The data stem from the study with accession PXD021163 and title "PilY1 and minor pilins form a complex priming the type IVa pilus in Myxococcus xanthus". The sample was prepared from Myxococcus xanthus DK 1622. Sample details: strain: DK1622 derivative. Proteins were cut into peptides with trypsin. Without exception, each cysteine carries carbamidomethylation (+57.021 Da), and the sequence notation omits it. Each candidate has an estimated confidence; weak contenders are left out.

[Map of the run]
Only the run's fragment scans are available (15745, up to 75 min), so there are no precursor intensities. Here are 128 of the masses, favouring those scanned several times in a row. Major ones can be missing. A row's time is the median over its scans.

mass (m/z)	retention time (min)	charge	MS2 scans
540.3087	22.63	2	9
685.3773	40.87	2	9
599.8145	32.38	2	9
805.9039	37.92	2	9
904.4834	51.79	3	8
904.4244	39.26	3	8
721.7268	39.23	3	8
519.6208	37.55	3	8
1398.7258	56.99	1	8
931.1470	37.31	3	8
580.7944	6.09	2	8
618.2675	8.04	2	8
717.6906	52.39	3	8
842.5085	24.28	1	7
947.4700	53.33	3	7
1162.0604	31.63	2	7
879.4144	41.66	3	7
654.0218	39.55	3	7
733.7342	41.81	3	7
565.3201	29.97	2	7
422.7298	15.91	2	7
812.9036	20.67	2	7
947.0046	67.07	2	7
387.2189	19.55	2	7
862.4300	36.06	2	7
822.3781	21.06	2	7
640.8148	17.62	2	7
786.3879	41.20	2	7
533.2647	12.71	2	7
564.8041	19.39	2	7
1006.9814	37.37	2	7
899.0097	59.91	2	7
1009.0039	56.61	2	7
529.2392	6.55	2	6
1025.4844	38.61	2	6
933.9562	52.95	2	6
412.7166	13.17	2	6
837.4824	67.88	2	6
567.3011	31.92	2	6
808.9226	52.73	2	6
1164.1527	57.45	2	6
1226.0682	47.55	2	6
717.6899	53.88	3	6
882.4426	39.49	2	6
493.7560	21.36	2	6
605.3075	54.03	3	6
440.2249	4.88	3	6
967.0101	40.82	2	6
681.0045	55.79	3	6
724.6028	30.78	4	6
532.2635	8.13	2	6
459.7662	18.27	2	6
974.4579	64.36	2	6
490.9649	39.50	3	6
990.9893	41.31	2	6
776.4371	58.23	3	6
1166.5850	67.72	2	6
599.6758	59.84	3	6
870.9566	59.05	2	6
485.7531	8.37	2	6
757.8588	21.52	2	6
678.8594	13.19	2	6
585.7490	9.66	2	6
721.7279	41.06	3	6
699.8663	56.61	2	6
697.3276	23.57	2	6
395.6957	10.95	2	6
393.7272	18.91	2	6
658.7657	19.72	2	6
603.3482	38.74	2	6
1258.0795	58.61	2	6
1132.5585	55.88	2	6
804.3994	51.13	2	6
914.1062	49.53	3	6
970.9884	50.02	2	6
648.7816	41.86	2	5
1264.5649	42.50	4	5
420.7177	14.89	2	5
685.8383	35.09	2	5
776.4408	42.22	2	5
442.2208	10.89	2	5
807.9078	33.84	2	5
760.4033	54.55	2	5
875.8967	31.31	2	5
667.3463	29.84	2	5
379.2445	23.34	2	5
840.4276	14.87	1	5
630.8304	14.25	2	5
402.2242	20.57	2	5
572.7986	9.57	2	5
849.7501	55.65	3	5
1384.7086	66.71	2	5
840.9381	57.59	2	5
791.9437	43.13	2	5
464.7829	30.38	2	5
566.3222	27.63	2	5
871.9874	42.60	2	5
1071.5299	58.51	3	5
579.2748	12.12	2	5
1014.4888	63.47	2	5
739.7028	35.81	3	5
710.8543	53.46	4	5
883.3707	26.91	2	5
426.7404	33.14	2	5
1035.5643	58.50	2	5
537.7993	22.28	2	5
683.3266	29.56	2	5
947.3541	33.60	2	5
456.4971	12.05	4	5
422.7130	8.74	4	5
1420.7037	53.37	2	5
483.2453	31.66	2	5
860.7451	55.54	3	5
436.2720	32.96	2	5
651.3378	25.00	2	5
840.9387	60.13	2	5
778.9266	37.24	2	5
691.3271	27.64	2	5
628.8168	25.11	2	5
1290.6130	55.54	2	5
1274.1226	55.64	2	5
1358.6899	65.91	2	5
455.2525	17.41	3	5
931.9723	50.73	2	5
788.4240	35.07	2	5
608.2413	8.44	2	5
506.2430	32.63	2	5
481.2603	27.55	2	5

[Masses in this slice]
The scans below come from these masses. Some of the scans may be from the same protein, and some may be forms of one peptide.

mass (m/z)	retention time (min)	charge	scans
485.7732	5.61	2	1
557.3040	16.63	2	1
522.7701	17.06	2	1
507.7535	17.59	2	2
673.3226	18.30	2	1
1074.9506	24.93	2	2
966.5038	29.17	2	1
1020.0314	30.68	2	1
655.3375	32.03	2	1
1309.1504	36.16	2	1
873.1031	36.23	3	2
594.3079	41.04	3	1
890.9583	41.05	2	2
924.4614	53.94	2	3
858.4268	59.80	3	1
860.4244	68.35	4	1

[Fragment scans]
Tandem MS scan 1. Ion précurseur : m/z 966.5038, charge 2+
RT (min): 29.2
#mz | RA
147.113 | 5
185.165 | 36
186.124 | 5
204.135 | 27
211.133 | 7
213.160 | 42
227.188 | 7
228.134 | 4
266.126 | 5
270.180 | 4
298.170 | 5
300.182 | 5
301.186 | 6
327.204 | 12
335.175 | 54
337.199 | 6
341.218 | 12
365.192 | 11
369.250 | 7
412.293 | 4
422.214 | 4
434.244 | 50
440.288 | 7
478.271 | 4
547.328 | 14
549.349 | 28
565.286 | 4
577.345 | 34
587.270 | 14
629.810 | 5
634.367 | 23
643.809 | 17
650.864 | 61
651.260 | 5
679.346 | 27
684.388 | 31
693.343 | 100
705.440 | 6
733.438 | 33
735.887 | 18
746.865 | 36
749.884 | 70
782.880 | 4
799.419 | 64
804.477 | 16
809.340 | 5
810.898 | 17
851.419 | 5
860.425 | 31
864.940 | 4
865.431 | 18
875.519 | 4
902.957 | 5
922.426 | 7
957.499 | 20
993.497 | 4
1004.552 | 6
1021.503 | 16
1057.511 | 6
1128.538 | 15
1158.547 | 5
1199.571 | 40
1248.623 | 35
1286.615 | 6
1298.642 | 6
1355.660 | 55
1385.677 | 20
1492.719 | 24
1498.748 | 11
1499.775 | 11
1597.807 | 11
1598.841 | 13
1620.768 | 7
Assigned peaks: y1 +K at 147.11 | y2 +G at 204.14 | y3 +M at 335.18 | y4 +V at 434.24 | y5 +L at 547.33 | y6 +H at 684.39 | y7 +D at 799.42 | y9 +EE at 1057.51 | y10 +A at 1128.54 | y11 +A at 1199.57 | y12 +V at 1298.64 | y13 +G at 1355.66 | y14 +H at 1492.72 | y14^2 at 746.87 | y16 +GA at 1620.77 | y16^2 at 810.90 | y17^2 +V at 860.43 | b2 +VI at 213.16 | b4 +VG at 369.25 | b5 +A at 440.29 | b6 +H at 577.35 | b7 +G at 634.37 | b8 +V at 733.44 | b9 +A at 804.48 | b10 +A at 875.52 | b11 +E at 1004.55 | b13 +ED at 1248.62 | b14 +H at 1385.68 | b14^2 at 693.34 | b15 +L at 1498.75 | b15^2 at 749.88 | b17^2 +VM at 864.94 | y2-H2O at 186.12 | y17-H2O^2 at 851.42 | a2 at 185.17 | a5 at 412.29 | a6 at 549.35 | a8 at 705.44 | p-H2O^2 at 957.50 | internal VGA at 228.13 | internal GAH at 266.13 | internal IVG at 270.18 | internal IVGA at 341.22 | internal VGAH at 365.19
Possible peptides:
1. VIVGAHGVAAEEDHLVMGK (confidence 0.99)
Protein: Uncharacterized protein (MXAN_6084, Q1CZF4)

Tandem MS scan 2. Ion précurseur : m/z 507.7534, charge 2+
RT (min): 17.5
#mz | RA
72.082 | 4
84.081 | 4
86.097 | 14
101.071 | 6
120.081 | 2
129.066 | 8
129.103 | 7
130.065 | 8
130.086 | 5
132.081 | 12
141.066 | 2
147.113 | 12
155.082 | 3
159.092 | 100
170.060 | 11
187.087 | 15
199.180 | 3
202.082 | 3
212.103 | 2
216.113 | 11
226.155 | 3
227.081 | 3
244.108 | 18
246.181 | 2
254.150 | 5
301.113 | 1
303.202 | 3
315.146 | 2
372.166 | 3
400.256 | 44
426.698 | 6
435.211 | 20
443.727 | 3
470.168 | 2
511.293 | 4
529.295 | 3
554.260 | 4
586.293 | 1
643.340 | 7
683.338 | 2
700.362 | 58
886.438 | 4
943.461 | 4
Assigned peaks: y1 +K at 147.11 | y2 +V at 246.18 | y3 +G at 303.20 | y4 +P at 400.26 | y5 +E at 529.30 | y6 +N at 643.34 | y7 +G at 700.36 | y8 +W at 886.44 | y8^2 at 443.73 | y9 +G at 943.46 | b2 +AG at 129.07 | b3 +W at 315.15 | b4 +G at 372.17 | y1-H2O at 129.10 | y1-NH3 at 130.09 | y5-H2O at 511.29 | y7-NH3 at 683.34 | y8-NH3^2 at 435.21 | a2 at 101.07 | internal PG at 155.08 | internal GW-CO at 216.11 | internal GW at 244.11 | internal PGV at 254.15 | internal GNE at 301.11 | imm V at 72.08 | imm K-NH3 at 84.08 | imm W at 159.09
Possible peptides:
1. AGWGNEPGVK (confidence 0.90)
2. AGWGDQPGVK (confidence 0.10)
Protein: Uncharacterized protein (MXAN_6084, Q1CZF4)

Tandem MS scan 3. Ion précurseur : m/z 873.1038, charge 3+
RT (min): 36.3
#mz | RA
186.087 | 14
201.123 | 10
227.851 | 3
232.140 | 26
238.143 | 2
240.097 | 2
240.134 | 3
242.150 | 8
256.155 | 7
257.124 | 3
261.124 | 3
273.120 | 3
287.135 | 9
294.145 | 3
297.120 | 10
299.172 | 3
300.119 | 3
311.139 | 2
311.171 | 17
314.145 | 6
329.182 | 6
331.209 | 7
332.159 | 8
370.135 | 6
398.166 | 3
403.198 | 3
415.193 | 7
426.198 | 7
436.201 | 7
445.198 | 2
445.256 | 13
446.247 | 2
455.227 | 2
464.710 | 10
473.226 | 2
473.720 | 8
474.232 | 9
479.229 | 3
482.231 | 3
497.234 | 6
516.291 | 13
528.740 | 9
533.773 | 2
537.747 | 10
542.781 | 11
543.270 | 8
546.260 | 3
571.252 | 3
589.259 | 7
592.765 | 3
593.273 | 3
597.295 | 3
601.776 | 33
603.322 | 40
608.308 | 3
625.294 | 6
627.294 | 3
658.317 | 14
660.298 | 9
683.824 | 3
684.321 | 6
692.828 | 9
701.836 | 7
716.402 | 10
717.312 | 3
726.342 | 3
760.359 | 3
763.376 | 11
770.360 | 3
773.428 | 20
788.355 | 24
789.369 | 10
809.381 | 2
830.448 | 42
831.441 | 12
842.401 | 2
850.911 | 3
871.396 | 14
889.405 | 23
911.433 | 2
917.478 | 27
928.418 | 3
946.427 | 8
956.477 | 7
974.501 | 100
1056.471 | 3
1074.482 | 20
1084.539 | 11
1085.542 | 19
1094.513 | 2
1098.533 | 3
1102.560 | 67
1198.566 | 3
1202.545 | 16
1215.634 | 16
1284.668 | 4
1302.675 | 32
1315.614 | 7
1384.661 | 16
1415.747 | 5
Assigned peaks: y2 +GR at 232.14 | y3 +V at 331.21 | y4 +N at 445.26 | y5 +A at 516.29 | y6 +S at 603.32 | y7 +L at 716.40 | y8 +G at 773.43 | y9 +G at 830.45 | y10 +S at 917.48 | y11 +G at 974.50 | y12 +Q at 1102.56 | y13 +I at 1215.63 | y14 +S at 1302.68 | y15 +L at 1415.75 | b2 +YP at 261.12 | b3 +A at 332.16 | b4 +A at 403.20 | b5 +A at 474.23 | b6 +D at 589.26 | b7 +A at 660.30 | b8 +G at 717.31 | b9 +A at 788.36 | b10 +T at 889.41 | b11 +G at 946.43 | b12 +Q at 1074.48 | b13 +Q at 1202.55 | b14 +L at 1315.61 | y11-H2O at 956.48 | y12-H2O at 1084.54 | y12-NH3 at 1085.54 | y12-H2O^2 at 542.78 | y12-NH3^2 at 543.27 | y14-H2O at 1284.67 | b3-H2O at 314.15 | b6-H2O at 571.25 | b10-H2O at 871.40 | b11-H2O at 928.42 | b12-H2O at 1056.47 | b15-H2O at 1384.66 | a9 at 760.36 | internal GQ at 186.09 | internal LS at 201.12 | internal PAA at 240.13 | internal QL at 242.15 | internal QQ at 257.12 | internal QGS at 273.12 | internal TGQ at 287.14 | internal IQG at 299.17 | internal PAAA at 311.17 | internal QLS at 329.18 | internal TGQQ at 415.19 | internal PAAAD at 426.20 | internal PAAADA at 497.23
Possible peptides:
1. YPAAADAGATGQQLSIQGSGGLSANVGR (confidence 0.95)
Protein: Phytase (MXAN_5326, Q1D1J7)

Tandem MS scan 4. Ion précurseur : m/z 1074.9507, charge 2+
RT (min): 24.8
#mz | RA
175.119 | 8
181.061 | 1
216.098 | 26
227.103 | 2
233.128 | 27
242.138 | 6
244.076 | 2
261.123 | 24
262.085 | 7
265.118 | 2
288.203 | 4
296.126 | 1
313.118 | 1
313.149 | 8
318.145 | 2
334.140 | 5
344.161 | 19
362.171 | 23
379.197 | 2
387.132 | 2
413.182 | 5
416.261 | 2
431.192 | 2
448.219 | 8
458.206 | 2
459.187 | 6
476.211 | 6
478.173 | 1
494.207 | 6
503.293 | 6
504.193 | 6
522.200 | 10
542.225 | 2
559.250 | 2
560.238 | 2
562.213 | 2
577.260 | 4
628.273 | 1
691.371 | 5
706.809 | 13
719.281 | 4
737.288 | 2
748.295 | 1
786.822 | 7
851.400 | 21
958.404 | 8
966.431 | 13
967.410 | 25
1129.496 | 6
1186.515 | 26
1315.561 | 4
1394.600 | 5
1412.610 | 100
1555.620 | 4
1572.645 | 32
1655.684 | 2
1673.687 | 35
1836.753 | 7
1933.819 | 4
Assigned peaks: y1 +R at 175.12 | y2 +I at 288.20 | y3 +Q at 416.26 | y4 +S at 503.29 | y6 +ST at 691.37 | y7 +C at 851.40 | y8 +D at 966.43 | y9 +Y at 1129.50 | y10 +G at 1186.52 | y11 +E at 1315.56 | y12 +P at 1412.61 | y12^2 at 706.81 | y13 +C at 1572.65 | y13^2 at 786.82 | y14 +T at 1673.69 | y15 +Y at 1836.75 | y16 +P at 1933.82 | y16^2 at 967.41 | b2 +TN at 216.10 | b3 +P at 313.15 | b4 +Y at 476.21 | b5 +T at 577.26 | b6 +C at 737.29 | y12-H2O at 1394.60 | y13-NH3 at 1555.62 | y14-H2O at 1655.68 | y16-H2O^2 at 958.40 | b3-NH3 at 296.13 | b4-H2O at 458.21 | b4-NH3 at 459.19 | b5-H2O at 559.25 | b5-NH3 at 560.24 | b6-H2O at 719.28 | a4 at 448.22 | internal PE at 227.10 | internal PY-CO at 233.13 | internal TC-H2O at 244.08 | internal PY at 261.12 | internal TC at 262.09 | internal YT at 265.12 | internal PYT-H2O at 344.16 | internal PYT at 362.17 | internal CPE at 387.13 | internal PYTC at 522.20 | internal PEGYD at 562.21 | internal PYTCPE at 748.30
Possible peptides:
1. TNPYTCPEGYDCSTSQIR (confidence 0.99)
Protein: Outer membrane protein beta-barrel domain-containing protein (MXAN_5491, Q1D139)

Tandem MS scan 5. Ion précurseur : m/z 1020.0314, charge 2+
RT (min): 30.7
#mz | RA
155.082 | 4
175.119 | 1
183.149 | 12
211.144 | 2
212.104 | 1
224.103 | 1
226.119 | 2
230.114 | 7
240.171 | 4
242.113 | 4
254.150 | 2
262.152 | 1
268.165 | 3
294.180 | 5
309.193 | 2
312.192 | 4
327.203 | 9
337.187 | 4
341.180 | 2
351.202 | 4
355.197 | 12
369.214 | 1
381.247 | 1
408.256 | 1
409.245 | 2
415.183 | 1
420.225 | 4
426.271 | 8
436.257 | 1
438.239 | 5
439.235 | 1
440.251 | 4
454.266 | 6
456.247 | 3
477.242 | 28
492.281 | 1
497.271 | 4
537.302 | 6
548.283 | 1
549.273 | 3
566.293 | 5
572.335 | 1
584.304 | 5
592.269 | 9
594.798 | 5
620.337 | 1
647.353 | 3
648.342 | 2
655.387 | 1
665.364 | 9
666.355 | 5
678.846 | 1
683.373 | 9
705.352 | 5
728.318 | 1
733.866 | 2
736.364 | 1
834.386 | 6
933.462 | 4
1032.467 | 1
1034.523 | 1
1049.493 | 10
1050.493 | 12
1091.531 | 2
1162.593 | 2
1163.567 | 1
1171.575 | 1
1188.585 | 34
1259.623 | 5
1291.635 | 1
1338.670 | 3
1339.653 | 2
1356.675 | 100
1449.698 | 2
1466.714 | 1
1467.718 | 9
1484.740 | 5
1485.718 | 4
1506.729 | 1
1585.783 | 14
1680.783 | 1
Assigned peaks: y1 +R at 175.12 | y2 +S at 262.15 | y4 +SQ at 477.24 | y5 +D at 592.27 | y6 +I at 705.35 | y8 +VE at 933.46 | y10 +GT at 1091.53 | y11 +P at 1188.59 | y11^2 at 594.80 | y12 +A at 1259.62 | y13 +P at 1356.68 | y13^2 at 678.85 | y14 +Q at 1484.74 | y15 +T at 1585.78 | b4 at 341.18 | b5 +I at 454.27 | b7 +TQ at 683.37 | y13-H2O at 1338.67 | y13-NH3 at 1339.65 | y14-H2O at 1466.71 | y14-NH3 at 1467.72 | y14-H2O^2 at 733.87 | b3-H2O at 226.12 | b5-H2O at 436.26 | b6-H2O at 537.30 | b7-H2O at 665.36 | a5 at 426.27 | internal GP at 155.08 | internal PI-CO at 183.15 | internal PI at 211.14 | internal TQ-H2O at 212.10 | internal SGP-H2O at 224.10 | internal TQ at 230.11 | internal SGP at 242.11 | internal GPI at 268.17 | internal PIT-H2O at 294.18 | internal PIT at 312.19 | internal SGPI at 355.20 | internal GPIT at 369.21 | internal PITQ at 440.25
Possible peptides:
1. VSGPITQPAPGTVEIDSQSR (confidence 0.90)
Protein: Outer membrane protein beta-barrel domain-containing protein (MXAN_5491, Q1D139)

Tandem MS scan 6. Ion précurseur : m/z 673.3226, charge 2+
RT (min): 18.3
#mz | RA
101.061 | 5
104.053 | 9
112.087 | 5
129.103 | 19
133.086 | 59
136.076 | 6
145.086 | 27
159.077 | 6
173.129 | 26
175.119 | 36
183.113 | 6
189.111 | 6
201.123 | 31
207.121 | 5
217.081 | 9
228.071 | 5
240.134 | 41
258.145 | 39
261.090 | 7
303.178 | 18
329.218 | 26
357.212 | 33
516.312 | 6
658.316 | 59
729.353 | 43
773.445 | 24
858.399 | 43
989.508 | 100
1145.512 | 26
Assigned peaks: y1 +R at 175.12 | y2 +Q at 303.18 | y5 +PEE at 658.32 | y6 +A at 729.35 | y7 +E at 858.40 | y10 +GVM at 1145.51 | b2 +VT at 201.12 | b3 +G at 258.15 | b4 +V at 357.21 | b2-H2O at 183.11 | b3-H2O at 240.13 | a2 at 173.13 | a4 at 329.22 | internal TG at 159.08 | internal ME at 261.09 | imm M at 104.05 | imm R-NH3 at 112.09
Possible peptides:
1. VTGVMEAPEEQR (confidence 0.99)
Protein: PrkA AAA domain-containing protein (MXAN_4046, Q1D548)

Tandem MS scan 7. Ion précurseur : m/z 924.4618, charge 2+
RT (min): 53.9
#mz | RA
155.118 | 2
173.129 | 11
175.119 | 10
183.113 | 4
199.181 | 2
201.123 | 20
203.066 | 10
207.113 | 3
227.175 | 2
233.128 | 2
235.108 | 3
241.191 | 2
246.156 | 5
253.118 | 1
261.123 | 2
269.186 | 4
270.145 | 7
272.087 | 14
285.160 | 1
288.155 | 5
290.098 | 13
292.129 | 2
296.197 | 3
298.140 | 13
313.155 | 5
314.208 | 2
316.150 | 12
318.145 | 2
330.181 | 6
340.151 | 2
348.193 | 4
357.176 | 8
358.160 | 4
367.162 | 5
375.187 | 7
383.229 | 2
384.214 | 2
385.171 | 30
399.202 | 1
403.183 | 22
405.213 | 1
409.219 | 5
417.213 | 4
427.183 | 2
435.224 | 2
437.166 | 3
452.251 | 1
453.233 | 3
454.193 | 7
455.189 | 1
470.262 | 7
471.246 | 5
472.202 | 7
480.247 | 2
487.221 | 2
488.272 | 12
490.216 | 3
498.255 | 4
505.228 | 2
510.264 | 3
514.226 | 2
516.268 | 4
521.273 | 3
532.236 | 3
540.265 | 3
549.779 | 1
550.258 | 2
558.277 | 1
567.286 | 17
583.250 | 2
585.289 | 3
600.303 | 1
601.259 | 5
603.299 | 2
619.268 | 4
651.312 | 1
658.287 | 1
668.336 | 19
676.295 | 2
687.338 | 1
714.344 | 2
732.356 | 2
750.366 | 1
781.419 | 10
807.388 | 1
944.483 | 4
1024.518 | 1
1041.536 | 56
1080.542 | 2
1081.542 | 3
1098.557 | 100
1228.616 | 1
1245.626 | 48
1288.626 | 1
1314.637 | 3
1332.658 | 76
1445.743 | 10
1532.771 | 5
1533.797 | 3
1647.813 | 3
Assigned peaks: y1 +R at 175.12 | y2 +A at 246.16 | y3 +Y at 409.22 | y4 +T at 510.26 | y5 +G at 567.29 | y6 +T at 668.34 | y7 +L at 781.42 | y8 +Y at 944.48 | y9 +P at 1041.54 | y9^2 at 521.27 | y10 +G at 1098.56 | y10^2 at 549.78 | y11 +F at 1245.63 | y12 +S at 1332.66 | y13 +L at 1445.74 | y14 +S at 1532.77 | y15 +D at 1647.81 | b2 +LS at 201.12 | b3 +D at 316.15 | b4 +S at 403.18 | b5 +L at 516.27 | b6 +S at 603.30 | b7 +F at 750.37 | b8 +G at 807.39 | y5-NH3 at 550.26 | y6-NH3 at 651.31 | y9-NH3 at 1024.52 | y10-H2O at 1080.54 | y12-H2O at 1314.64 | b2-H2O at 183.11 | b3-H2O at 298.14 | b4-H2O at 385.17 | b5-H2O at 498.26 | b6-H2O at 585.29 | b7-H2O at 732.36 | a2 at 173.13 | a3 at 288.16 | a4 at 375.19 | a5 at 488.27 | internal SD at 203.07 | internal SF-CO at 207.11 | internal PY-CO at 233.13 | internal SF at 235.11 | internal PY at 261.12 | internal SDS-H2O at 272.09 | internal SDS at 290.10 | internal SFG at 292.13 | internal GPY at 318.15 | internal LSF-H2O at 330.18 | internal LSF at 348.19 | internal LSFG at 405.21 | internal SLSF at 435.22
Possible peptides:
1. LSDSLSFGPYLTGTYAR (confidence 0.99)
Protein: Outer membrane protein beta-barrel domain-containing protein (MXAN_5491, Q1D139)

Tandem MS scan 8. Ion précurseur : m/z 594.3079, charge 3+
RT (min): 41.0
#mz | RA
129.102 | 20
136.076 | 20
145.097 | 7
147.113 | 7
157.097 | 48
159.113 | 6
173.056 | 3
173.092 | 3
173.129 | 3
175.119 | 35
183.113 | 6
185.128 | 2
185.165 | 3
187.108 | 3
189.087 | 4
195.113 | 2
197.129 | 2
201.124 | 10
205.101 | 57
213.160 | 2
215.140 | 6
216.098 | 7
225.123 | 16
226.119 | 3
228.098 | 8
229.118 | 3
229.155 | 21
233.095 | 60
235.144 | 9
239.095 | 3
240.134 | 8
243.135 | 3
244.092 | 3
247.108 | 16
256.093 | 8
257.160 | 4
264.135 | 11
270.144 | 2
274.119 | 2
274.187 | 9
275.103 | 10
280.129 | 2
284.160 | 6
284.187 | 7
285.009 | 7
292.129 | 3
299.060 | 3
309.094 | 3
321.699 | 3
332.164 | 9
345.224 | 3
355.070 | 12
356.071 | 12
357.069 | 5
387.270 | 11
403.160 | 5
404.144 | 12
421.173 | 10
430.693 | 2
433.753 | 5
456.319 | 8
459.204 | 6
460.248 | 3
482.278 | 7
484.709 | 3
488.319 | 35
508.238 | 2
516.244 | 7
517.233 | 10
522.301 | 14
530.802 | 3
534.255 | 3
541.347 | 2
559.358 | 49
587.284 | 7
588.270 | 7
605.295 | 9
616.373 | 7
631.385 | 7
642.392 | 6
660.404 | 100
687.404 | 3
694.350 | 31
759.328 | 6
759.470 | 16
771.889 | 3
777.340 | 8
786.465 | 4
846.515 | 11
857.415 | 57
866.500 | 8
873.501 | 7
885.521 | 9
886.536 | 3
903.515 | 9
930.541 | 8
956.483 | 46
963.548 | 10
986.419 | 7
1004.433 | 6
Assigned peaks: y1 +R at 175.12 | y2 +V at 274.19 | y3 +L at 387.27 | y4 +T at 488.32 | y5 +A at 559.36 | y6 +T at 660.40 | y7 +V at 759.47 | y8 +S at 846.52 | y9 +G at 903.52 | b2 +QY at 292.13 | b3 +E at 421.17 | b4 +L at 534.26 | b5 +A at 605.30 | b7 +GD at 777.34 | y2-NH3 at 257.16 | y5-H2O at 541.35 | y6-H2O at 642.39 | y6-H2O^2 at 321.70 | y9-H2O at 885.52 | b2-H2O at 274.12 | b2-NH3 at 275.10 | b3-H2O at 403.16 | b3-NH3 at 404.14 | b4-H2O at 516.24 | b4-NH3 at 517.23 | b5-H2O at 587.28 | b5-NH3 at 588.27 | b7-H2O at 759.33 | b10-H2O at 1004.43 | a2 at 264.14 | internal AGD at 244.09 | imm Y at 136.08
Possible peptides:
1. QYELAGDTGSVTATLVR (confidence 0.99)
Protein: Phytase (MXAN_5326, Q1D1J7)

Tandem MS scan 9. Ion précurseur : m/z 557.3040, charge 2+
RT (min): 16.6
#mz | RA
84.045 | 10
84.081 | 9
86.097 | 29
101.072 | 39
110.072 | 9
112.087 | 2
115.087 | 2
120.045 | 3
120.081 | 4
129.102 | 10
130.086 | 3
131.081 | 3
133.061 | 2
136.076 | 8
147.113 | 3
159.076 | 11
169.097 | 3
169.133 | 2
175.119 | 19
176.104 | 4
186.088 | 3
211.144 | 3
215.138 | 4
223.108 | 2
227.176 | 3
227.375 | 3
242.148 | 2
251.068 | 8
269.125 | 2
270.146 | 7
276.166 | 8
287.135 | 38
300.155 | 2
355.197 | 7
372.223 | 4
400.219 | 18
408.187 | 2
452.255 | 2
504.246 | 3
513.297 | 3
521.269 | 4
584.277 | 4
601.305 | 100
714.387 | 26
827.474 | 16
Assigned peaks: y1 +R at 175.12 | y5 at 601.31 | y6 +L at 714.39 | y7 +L at 827.47 | b2 +TG at 159.08 | b3 +Q at 287.14 | b4 +L at 400.22 | y5-NH3 at 584.28 | b3-H2O at 269.13 | a2 at 131.08 | a4 at 372.22 | internal GQ at 186.09 | internal LP at 211.14 | internal LL at 227.18 | internal QL at 242.15 | imm Q-NH3 at 84.05 | imm L/I at 86.10 | imm Q at 101.07 | imm R-NH3 at 112.09
Possible peptides:
1. TGQLLPSNQR (confidence 0.99)
Protein: Glutathione S-transferase domain protein (MXAN_0864, Q1DDZ8)

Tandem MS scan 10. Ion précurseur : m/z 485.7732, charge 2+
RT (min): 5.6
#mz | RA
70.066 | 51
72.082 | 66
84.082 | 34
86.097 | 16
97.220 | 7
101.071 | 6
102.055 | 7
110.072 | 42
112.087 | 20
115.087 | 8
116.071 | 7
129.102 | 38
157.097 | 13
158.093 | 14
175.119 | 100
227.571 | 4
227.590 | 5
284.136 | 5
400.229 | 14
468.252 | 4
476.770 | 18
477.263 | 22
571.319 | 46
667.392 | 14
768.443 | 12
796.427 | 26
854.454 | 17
Assigned peaks: y1 +R at 175.12 | y5 at 571.32 | b2 +VG at 157.10 | b4 +SR at 400.23 | b7 +PAV at 667.39 | b8 +E at 796.43 | y1-NH3 at 158.09 | y8-NH3 at 854.45 | a2 at 129.10 | p-H2O^2 at 476.77 | p-NH3^2 at 477.26 | imm P at 70.07 | imm V at 72.08 | imm E at 102.06 | imm R-NH3 at 112.09
Possible peptides:
1. VGSRPAVER (confidence 0.98)
Protein: Glutathione S-transferase domain protein (MXAN_0864, Q1DDZ8)

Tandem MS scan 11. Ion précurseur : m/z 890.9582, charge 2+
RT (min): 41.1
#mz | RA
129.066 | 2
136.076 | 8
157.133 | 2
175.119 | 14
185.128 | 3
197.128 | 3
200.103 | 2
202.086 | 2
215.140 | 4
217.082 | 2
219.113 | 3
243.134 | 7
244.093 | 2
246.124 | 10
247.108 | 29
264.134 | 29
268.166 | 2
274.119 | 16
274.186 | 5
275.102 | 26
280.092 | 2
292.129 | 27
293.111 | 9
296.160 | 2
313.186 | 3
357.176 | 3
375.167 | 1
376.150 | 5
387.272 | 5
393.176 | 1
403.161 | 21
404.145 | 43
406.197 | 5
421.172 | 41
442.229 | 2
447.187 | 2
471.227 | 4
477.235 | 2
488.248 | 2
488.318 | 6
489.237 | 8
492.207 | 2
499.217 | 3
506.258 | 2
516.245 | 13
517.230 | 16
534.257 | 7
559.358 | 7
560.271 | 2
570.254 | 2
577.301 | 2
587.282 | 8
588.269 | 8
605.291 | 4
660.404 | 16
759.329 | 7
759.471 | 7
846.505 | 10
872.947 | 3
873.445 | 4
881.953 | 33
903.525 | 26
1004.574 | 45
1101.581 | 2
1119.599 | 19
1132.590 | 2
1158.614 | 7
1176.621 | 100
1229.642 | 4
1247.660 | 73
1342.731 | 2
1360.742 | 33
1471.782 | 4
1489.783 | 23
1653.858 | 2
The same neutral mass as scan 8, at another charge and at about the same time. Shared peaks include scan 8's y2, y3, y4, y5, y6, y7, y8 and y9.
Assigned peaks: y1 +R at 175.12 | y2 +V at 274.19 | y3 +L at 387.27 | y4 +T at 488.32 | y5 +A at 559.36 | y6 +T at 660.40 | y7 +V at 759.47 | y8 +S at 846.51 | y9 +G at 903.53 | y10 +T at 1004.57 | y11 +D at 1119.60 | y12 +G at 1176.62 | y13 +A at 1247.66 | y14 +L at 1360.74 | y15 +E at 1489.78 | b2 +QY at 292.13 | b3 +E at 421.17 | b4 +L at 534.26 | b5 +A at 605.29 | y11-H2O at 1101.58 | y12-H2O at 1158.61 | y13-H2O at 1229.64 | y14-H2O at 1342.73 | y15-H2O at 1471.78 | b2-H2O at 274.12 | b2-NH3 at 275.10 | b3-H2O at 403.16 | b3-NH3 at 404.15 | b4-H2O at 516.25 | b4-NH3 at 517.23 | b5-H2O at 587.28 | b5-NH3 at 588.27 | b7-H2O at 759.33 | a2 at 264.13 | a3 at 393.18 | a4 at 506.26 | a5 at 577.30 | p-H2O^2 at 881.95 | internal AG at 129.07 | internal LA-CO at 157.13 | internal LA at 185.13 | internal TL-H2O at 197.13 | internal TL at 215.14 | internal DT at 217.08 | internal EL at 243.13 | internal AGD at 244.09 | internal YE at 293.11 | internal LAGD at 357.18 | internal YEL at 406.20 | internal YELA at 477.24 | imm Y at 136.08
Possible peptides:
1. QYELAGDTGSVTATLVR (confidence 0.99)
Protein: Phytase (MXAN_5326, Q1D1J7)

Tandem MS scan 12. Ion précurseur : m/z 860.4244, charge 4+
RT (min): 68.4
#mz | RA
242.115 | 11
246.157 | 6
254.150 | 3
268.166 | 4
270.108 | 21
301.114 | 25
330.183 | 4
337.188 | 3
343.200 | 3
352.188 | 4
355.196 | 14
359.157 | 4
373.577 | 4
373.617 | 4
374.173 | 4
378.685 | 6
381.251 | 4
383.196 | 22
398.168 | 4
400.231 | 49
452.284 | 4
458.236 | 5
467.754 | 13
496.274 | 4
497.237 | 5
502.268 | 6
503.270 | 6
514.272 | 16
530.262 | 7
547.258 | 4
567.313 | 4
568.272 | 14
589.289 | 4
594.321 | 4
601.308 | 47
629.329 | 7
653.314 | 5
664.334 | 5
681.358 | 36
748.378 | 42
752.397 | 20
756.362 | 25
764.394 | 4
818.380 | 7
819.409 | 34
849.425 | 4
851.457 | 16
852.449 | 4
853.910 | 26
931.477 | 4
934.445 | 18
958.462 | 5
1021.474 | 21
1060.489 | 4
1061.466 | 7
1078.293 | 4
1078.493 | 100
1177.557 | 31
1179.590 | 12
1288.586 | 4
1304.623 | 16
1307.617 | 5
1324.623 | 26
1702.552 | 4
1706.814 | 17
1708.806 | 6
Assigned peaks: y3 +PQR at 400.23 | y4 +N at 514.27 | y5 +S at 601.31 | y6 +F at 748.38 | y7 +A at 819.41 | y8 +D at 934.45 | y9 +S at 1021.47 | y10 +G at 1078.49 | y11 +V at 1177.56 | y11^2 at 589.29 | y12 +F at 1324.62 | y16 at 1706.81 | y16^2 at 853.91 | b3 +AND at 301.11 | b4 +P at 398.17 | b5 +V at 497.24 | b6 +A at 568.27 | b7 +L at 681.36 | b8 +A at 752.40 | b9 +V at 851.46 | y10-H2O at 1060.49 | y10-NH3 at 1061.47 | y12-NH3 at 1307.62 | b7-NH3 at 664.33 | b13-H2O at 1179.59 | internal PVA at 268.17 | internal PDG at 270.11 | internal AVTA at 343.20 | internal VGSD at 359.16 | internal PVAL at 381.25 | internal DPVA at 383.20 | internal PDGLF at 530.26 | internal PDGLFV at 629.33
Possible peptides:
1. ANDPVALAVTASSLGTTYPDGLFVGSDAFSNPQR (confidence 0.99)
Protein: Phytase (MXAN_5326, Q1D1J7)

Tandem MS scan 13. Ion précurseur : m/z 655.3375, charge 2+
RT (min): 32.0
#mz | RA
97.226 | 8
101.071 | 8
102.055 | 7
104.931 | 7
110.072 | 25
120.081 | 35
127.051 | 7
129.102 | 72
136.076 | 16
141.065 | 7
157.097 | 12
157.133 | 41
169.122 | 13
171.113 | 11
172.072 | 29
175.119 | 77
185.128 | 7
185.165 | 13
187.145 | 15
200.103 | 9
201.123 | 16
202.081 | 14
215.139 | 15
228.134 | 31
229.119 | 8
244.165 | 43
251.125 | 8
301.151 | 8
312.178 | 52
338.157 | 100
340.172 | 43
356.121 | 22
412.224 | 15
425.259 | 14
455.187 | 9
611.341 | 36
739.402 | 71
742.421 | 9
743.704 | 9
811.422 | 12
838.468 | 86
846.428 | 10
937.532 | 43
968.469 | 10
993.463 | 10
Assigned peaks: y1 +R at 175.12 | y2 +H at 312.18 | y3 +L at 425.26 | y4 +W at 611.34 | y5 +Q at 739.40 | y6 +V at 838.47 | y7 +V at 937.53 | b2 +GN at 172.07 | b4-NH3 at 356.12 | b5-NH3 at 455.19 | internal NS at 202.08 | internal VQ at 228.13 | internal SNV at 301.15 | imm Q at 101.07 | imm H at 110.07
Possible peptides:
1. GNSNVVQWLHR (confidence 0.90)
Protein: Glutathione S-transferase domain protein (MXAN_0864, Q1DDZ8)

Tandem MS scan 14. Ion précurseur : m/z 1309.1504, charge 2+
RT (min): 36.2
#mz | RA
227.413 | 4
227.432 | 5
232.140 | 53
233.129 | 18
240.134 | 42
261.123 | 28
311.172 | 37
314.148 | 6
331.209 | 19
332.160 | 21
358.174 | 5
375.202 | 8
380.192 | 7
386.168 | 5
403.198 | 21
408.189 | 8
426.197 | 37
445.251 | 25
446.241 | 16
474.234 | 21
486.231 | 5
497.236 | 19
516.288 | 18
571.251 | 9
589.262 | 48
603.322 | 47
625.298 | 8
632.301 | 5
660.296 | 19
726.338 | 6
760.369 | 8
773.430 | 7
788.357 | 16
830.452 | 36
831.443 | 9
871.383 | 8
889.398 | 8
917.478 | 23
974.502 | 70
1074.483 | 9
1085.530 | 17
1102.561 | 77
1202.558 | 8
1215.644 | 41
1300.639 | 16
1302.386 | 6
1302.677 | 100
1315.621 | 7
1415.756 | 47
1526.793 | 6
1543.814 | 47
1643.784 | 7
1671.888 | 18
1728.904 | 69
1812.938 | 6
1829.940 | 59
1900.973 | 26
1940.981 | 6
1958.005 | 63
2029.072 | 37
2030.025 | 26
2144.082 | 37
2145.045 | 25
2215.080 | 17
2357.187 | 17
The same neutral mass as scan 3, at another charge and at about the same time. The peaks in common include that scan's y8, y9, y10, y11, y12, y13, y14 and y15.
Assigned peaks: y2 +GR at 232.14 | y3 +V at 331.21 | y4 +N at 445.25 | y5 +A at 516.29 | y6 +S at 603.32 | y8 +GL at 773.43 | y9 +G at 830.45 | y10 +S at 917.48 | y11 +G at 974.50 | y12 +Q at 1102.56 | y13 +I at 1215.64 | y14 +S at 1302.68 | y15 +L at 1415.76 | y16 +Q at 1543.81 | y17 +Q at 1671.89 | y18 +G at 1728.90 | y19 +T at 1829.94 | y20 +A at 1900.97 | y21 +G at 1958.01 | y22 +A at 2029.07 | y23 +D at 2144.08 | y24 +A at 2215.08 | y26 +AA at 2357.19 | b2 +YP at 261.12 | b3 +A at 332.16 | b4 +A at 403.20 | b5 +A at 474.23 | b6 +D at 589.26 | b7 +A at 660.30 | b9 +GA at 788.36 | b10 +T at 889.40 | b12 +GQ at 1074.48 | b13 +Q at 1202.56 | b14 +L at 1315.62 | b17 +SIQ at 1643.78 | y12-NH3 at 1085.53 | y16-NH3 at 1526.79 | y19-NH3 at 1812.94 | y21-NH3 at 1940.98 | b3-H2O at 314.15 | b6-H2O at 571.25 | b10-H2O at 871.38 | a2 at 233.13 | a4 at 375.20 | a5 at 446.24 | a7 at 632.30 | p-NH3^2 at 1300.64 | internal PAA at 240.13 | internal PAAA at 311.17 | internal ATGQ at 358.17 | internal PAAAD at 426.20 | internal PAAADA at 497.24
Possible peptides:
1. YPAAADAGATGQQLSIQGSGGLSANVGR (confidence 0.99)
Protein: Phytase (MXAN_5326, Q1D1J7)

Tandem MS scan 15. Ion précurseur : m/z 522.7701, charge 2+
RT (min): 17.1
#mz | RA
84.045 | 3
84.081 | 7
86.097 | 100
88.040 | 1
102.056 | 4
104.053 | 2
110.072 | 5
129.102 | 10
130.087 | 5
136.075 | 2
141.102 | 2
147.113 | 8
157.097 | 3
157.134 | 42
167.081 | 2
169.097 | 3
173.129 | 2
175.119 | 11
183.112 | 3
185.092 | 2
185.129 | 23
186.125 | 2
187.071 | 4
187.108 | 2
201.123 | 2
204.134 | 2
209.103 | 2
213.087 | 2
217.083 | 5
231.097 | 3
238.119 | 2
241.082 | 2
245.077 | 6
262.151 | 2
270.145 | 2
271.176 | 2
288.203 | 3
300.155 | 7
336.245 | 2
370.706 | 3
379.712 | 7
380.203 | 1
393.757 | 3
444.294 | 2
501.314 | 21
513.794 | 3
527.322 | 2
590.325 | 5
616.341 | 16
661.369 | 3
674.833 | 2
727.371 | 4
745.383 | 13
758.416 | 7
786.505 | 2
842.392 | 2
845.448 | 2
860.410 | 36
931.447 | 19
Assigned peaks: y1 +R at 175.12 | y2 +I at 288.20 | y4 +GV at 444.29 | y5 +G at 501.31 | y6 +D at 616.34 | y7 +E at 745.38 | y8 +D at 860.41 | y9 +A at 931.45 | b2 +LA at 185.13 | b3 +D at 300.16 | y2-NH3 at 271.18 | y7-H2O at 727.37 | y8-H2O at 842.39 | a2 at 157.13 | internal GV-CO at 129.10 | internal GV at 157.10 | internal AD at 187.07 | internal DE-CO at 217.08 | internal DE at 245.08 | imm E-H2O at 84.05 | imm L/I at 86.10 | imm D at 88.04 | imm E at 102.06
Possible peptides:
1. LADEDGGVIR (confidence 0.99)
Protein: Phytase (MXAN_5326, Q1D1J7)

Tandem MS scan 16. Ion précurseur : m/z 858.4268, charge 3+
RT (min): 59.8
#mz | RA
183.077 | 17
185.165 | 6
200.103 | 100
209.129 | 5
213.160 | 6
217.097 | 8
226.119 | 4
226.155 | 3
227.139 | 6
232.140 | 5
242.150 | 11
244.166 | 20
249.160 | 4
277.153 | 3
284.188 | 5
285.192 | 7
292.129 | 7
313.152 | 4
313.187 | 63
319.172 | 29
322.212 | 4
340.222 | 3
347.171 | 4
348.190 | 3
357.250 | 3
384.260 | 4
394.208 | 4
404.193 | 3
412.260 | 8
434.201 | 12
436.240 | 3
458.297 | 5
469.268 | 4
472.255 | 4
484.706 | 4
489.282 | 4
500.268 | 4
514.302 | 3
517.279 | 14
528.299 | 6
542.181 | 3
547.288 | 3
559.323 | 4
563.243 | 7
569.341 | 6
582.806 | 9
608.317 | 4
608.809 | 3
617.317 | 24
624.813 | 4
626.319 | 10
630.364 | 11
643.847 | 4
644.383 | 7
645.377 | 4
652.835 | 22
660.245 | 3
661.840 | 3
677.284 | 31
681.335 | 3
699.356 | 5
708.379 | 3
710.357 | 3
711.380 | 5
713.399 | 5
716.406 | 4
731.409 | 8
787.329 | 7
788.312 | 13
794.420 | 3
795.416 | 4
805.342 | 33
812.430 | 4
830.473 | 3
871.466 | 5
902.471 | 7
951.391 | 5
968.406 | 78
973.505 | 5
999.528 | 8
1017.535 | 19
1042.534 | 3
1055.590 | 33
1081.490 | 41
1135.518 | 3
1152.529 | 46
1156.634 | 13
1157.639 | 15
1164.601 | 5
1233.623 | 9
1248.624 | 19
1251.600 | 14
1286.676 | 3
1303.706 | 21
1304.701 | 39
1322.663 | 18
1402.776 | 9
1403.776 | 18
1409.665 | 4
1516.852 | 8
Assigned peaks: y2 +GR at 232.14 | y3 +S at 319.17 | y4 +D at 434.20 | y5 +E at 563.24 | y6 +N at 677.28 | y7 +Q at 805.34 | y8 +Y at 968.41 | y8^2 at 484.71 | y9 +L at 1081.49 | y10 +A at 1152.53 | y11 +V at 1251.60 | y13 +SA at 1409.67 | b3 +IGA at 242.15 | b4 +A at 313.19 | b6 +GF at 517.28 | b7 +L at 630.36 | b8 +T at 731.41 | b11 +GTQ at 1017.54 | b12 +F at 1164.60 | b14 +SA at 1322.66 | y7-H2O at 787.33 | y7-NH3 at 788.31 | b8-H2O at 713.40 | b10-H2O at 871.47 | b11-H2O at 999.53 | b13-H2O at 1233.62 | a4 at 285.19 | a6 at 489.28 | internal GAA at 200.10 | internal LY-CO at 249.16 | internal LY at 277.15 | internal YQ at 292.13 | internal AAGF at 347.17 | internal ALY at 348.19
Possible peptides:
1. IGAAGFLTGTQFSAVALYQNEDSGR (confidence 0.99)
Protein: Phytase (MXAN_5326, Q1D1J7)

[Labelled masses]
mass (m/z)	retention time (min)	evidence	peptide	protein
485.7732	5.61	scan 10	VGSRPAVER	Glutathione S-transferase domain protein (Q1DDZ8)
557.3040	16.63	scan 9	TGQLLPSNQR	Glutathione S-transferase domain protein (Q1DDZ8)
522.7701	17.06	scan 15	LADEDGGVIR	Phytase (Q1D1J7)
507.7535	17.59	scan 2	AGWGNEPGVK	Uncharacterized protein (Q1CZF4)
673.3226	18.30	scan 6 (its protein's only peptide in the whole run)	VTGVMEAPEEQR	PrkA AAA domain-containing protein (Q1D548) (rests on one peptide)
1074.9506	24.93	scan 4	TNPYTCPEGYDCSTSQIR	Outer membrane protein beta-barrel domain-containing protein (Q1D139)
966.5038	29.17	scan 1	VIVGAHGVAAEEDHLVMGK	Uncharacterized protein (Q1CZF4)
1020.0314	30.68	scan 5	VSGPITQPAPGTVEIDSQSR	Outer membrane protein beta-barrel domain-containing protein (Q1D139)
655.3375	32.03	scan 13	GNSNVVQWLHR	Glutathione S-transferase domain protein (Q1DDZ8)
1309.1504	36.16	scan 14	YPAAADAGATGQQLSIQGSGGLSANVGR	Phytase (Q1D1J7)
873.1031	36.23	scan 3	YPAAADAGATGQQLSIQGSGGLSANVGR	Phytase (Q1D1J7)
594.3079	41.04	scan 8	QYELAGDTGSVTATLVR	Phytase (Q1D1J7)
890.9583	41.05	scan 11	QYELAGDTGSVTATLVR	Phytase (Q1D1J7)
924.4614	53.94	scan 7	LSDSLSFGPYLTGTYAR	Outer membrane protein beta-barrel domain-containing protein (Q1D139)
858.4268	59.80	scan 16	IGAAGFLTGTQFSAVALYQNEDSGR	Phytase (Q1D1J7)
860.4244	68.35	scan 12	ANDPVALAVTASSLGTTYPDGLFVGSDAFSNPQR	Phytase (Q1D1J7)

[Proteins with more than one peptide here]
- Scans 1 and 2: 2 peptides of Uncharacterized protein (MXAN_6084, Q1CZF4). These scans cover residues 12-30 and 104-113 of its 155 residues.
- Scans 3, 8, 11, 12, 14, 15 and 16: 5 peptides of Phytase (MXAN_5326, Q1D1J7). These scans cover residues 133-157, 171-187, 219-246 and 285-328 of its 416 residues.
- Scans 4, 5 and 7: 3 peptides of Outer membrane protein beta-barrel domain-containing protein (MXAN_5491, Q1D139). These scans cover residues 108-125, 157-176 and 191-207 of its 251 residues.
- Scans 9, 10 and 13: 3 peptides of Glutathione S-transferase domain protein (MXAN_0864, Q1DDZ8). These scans cover residues 82-91 and 181-200 of its 208 residues.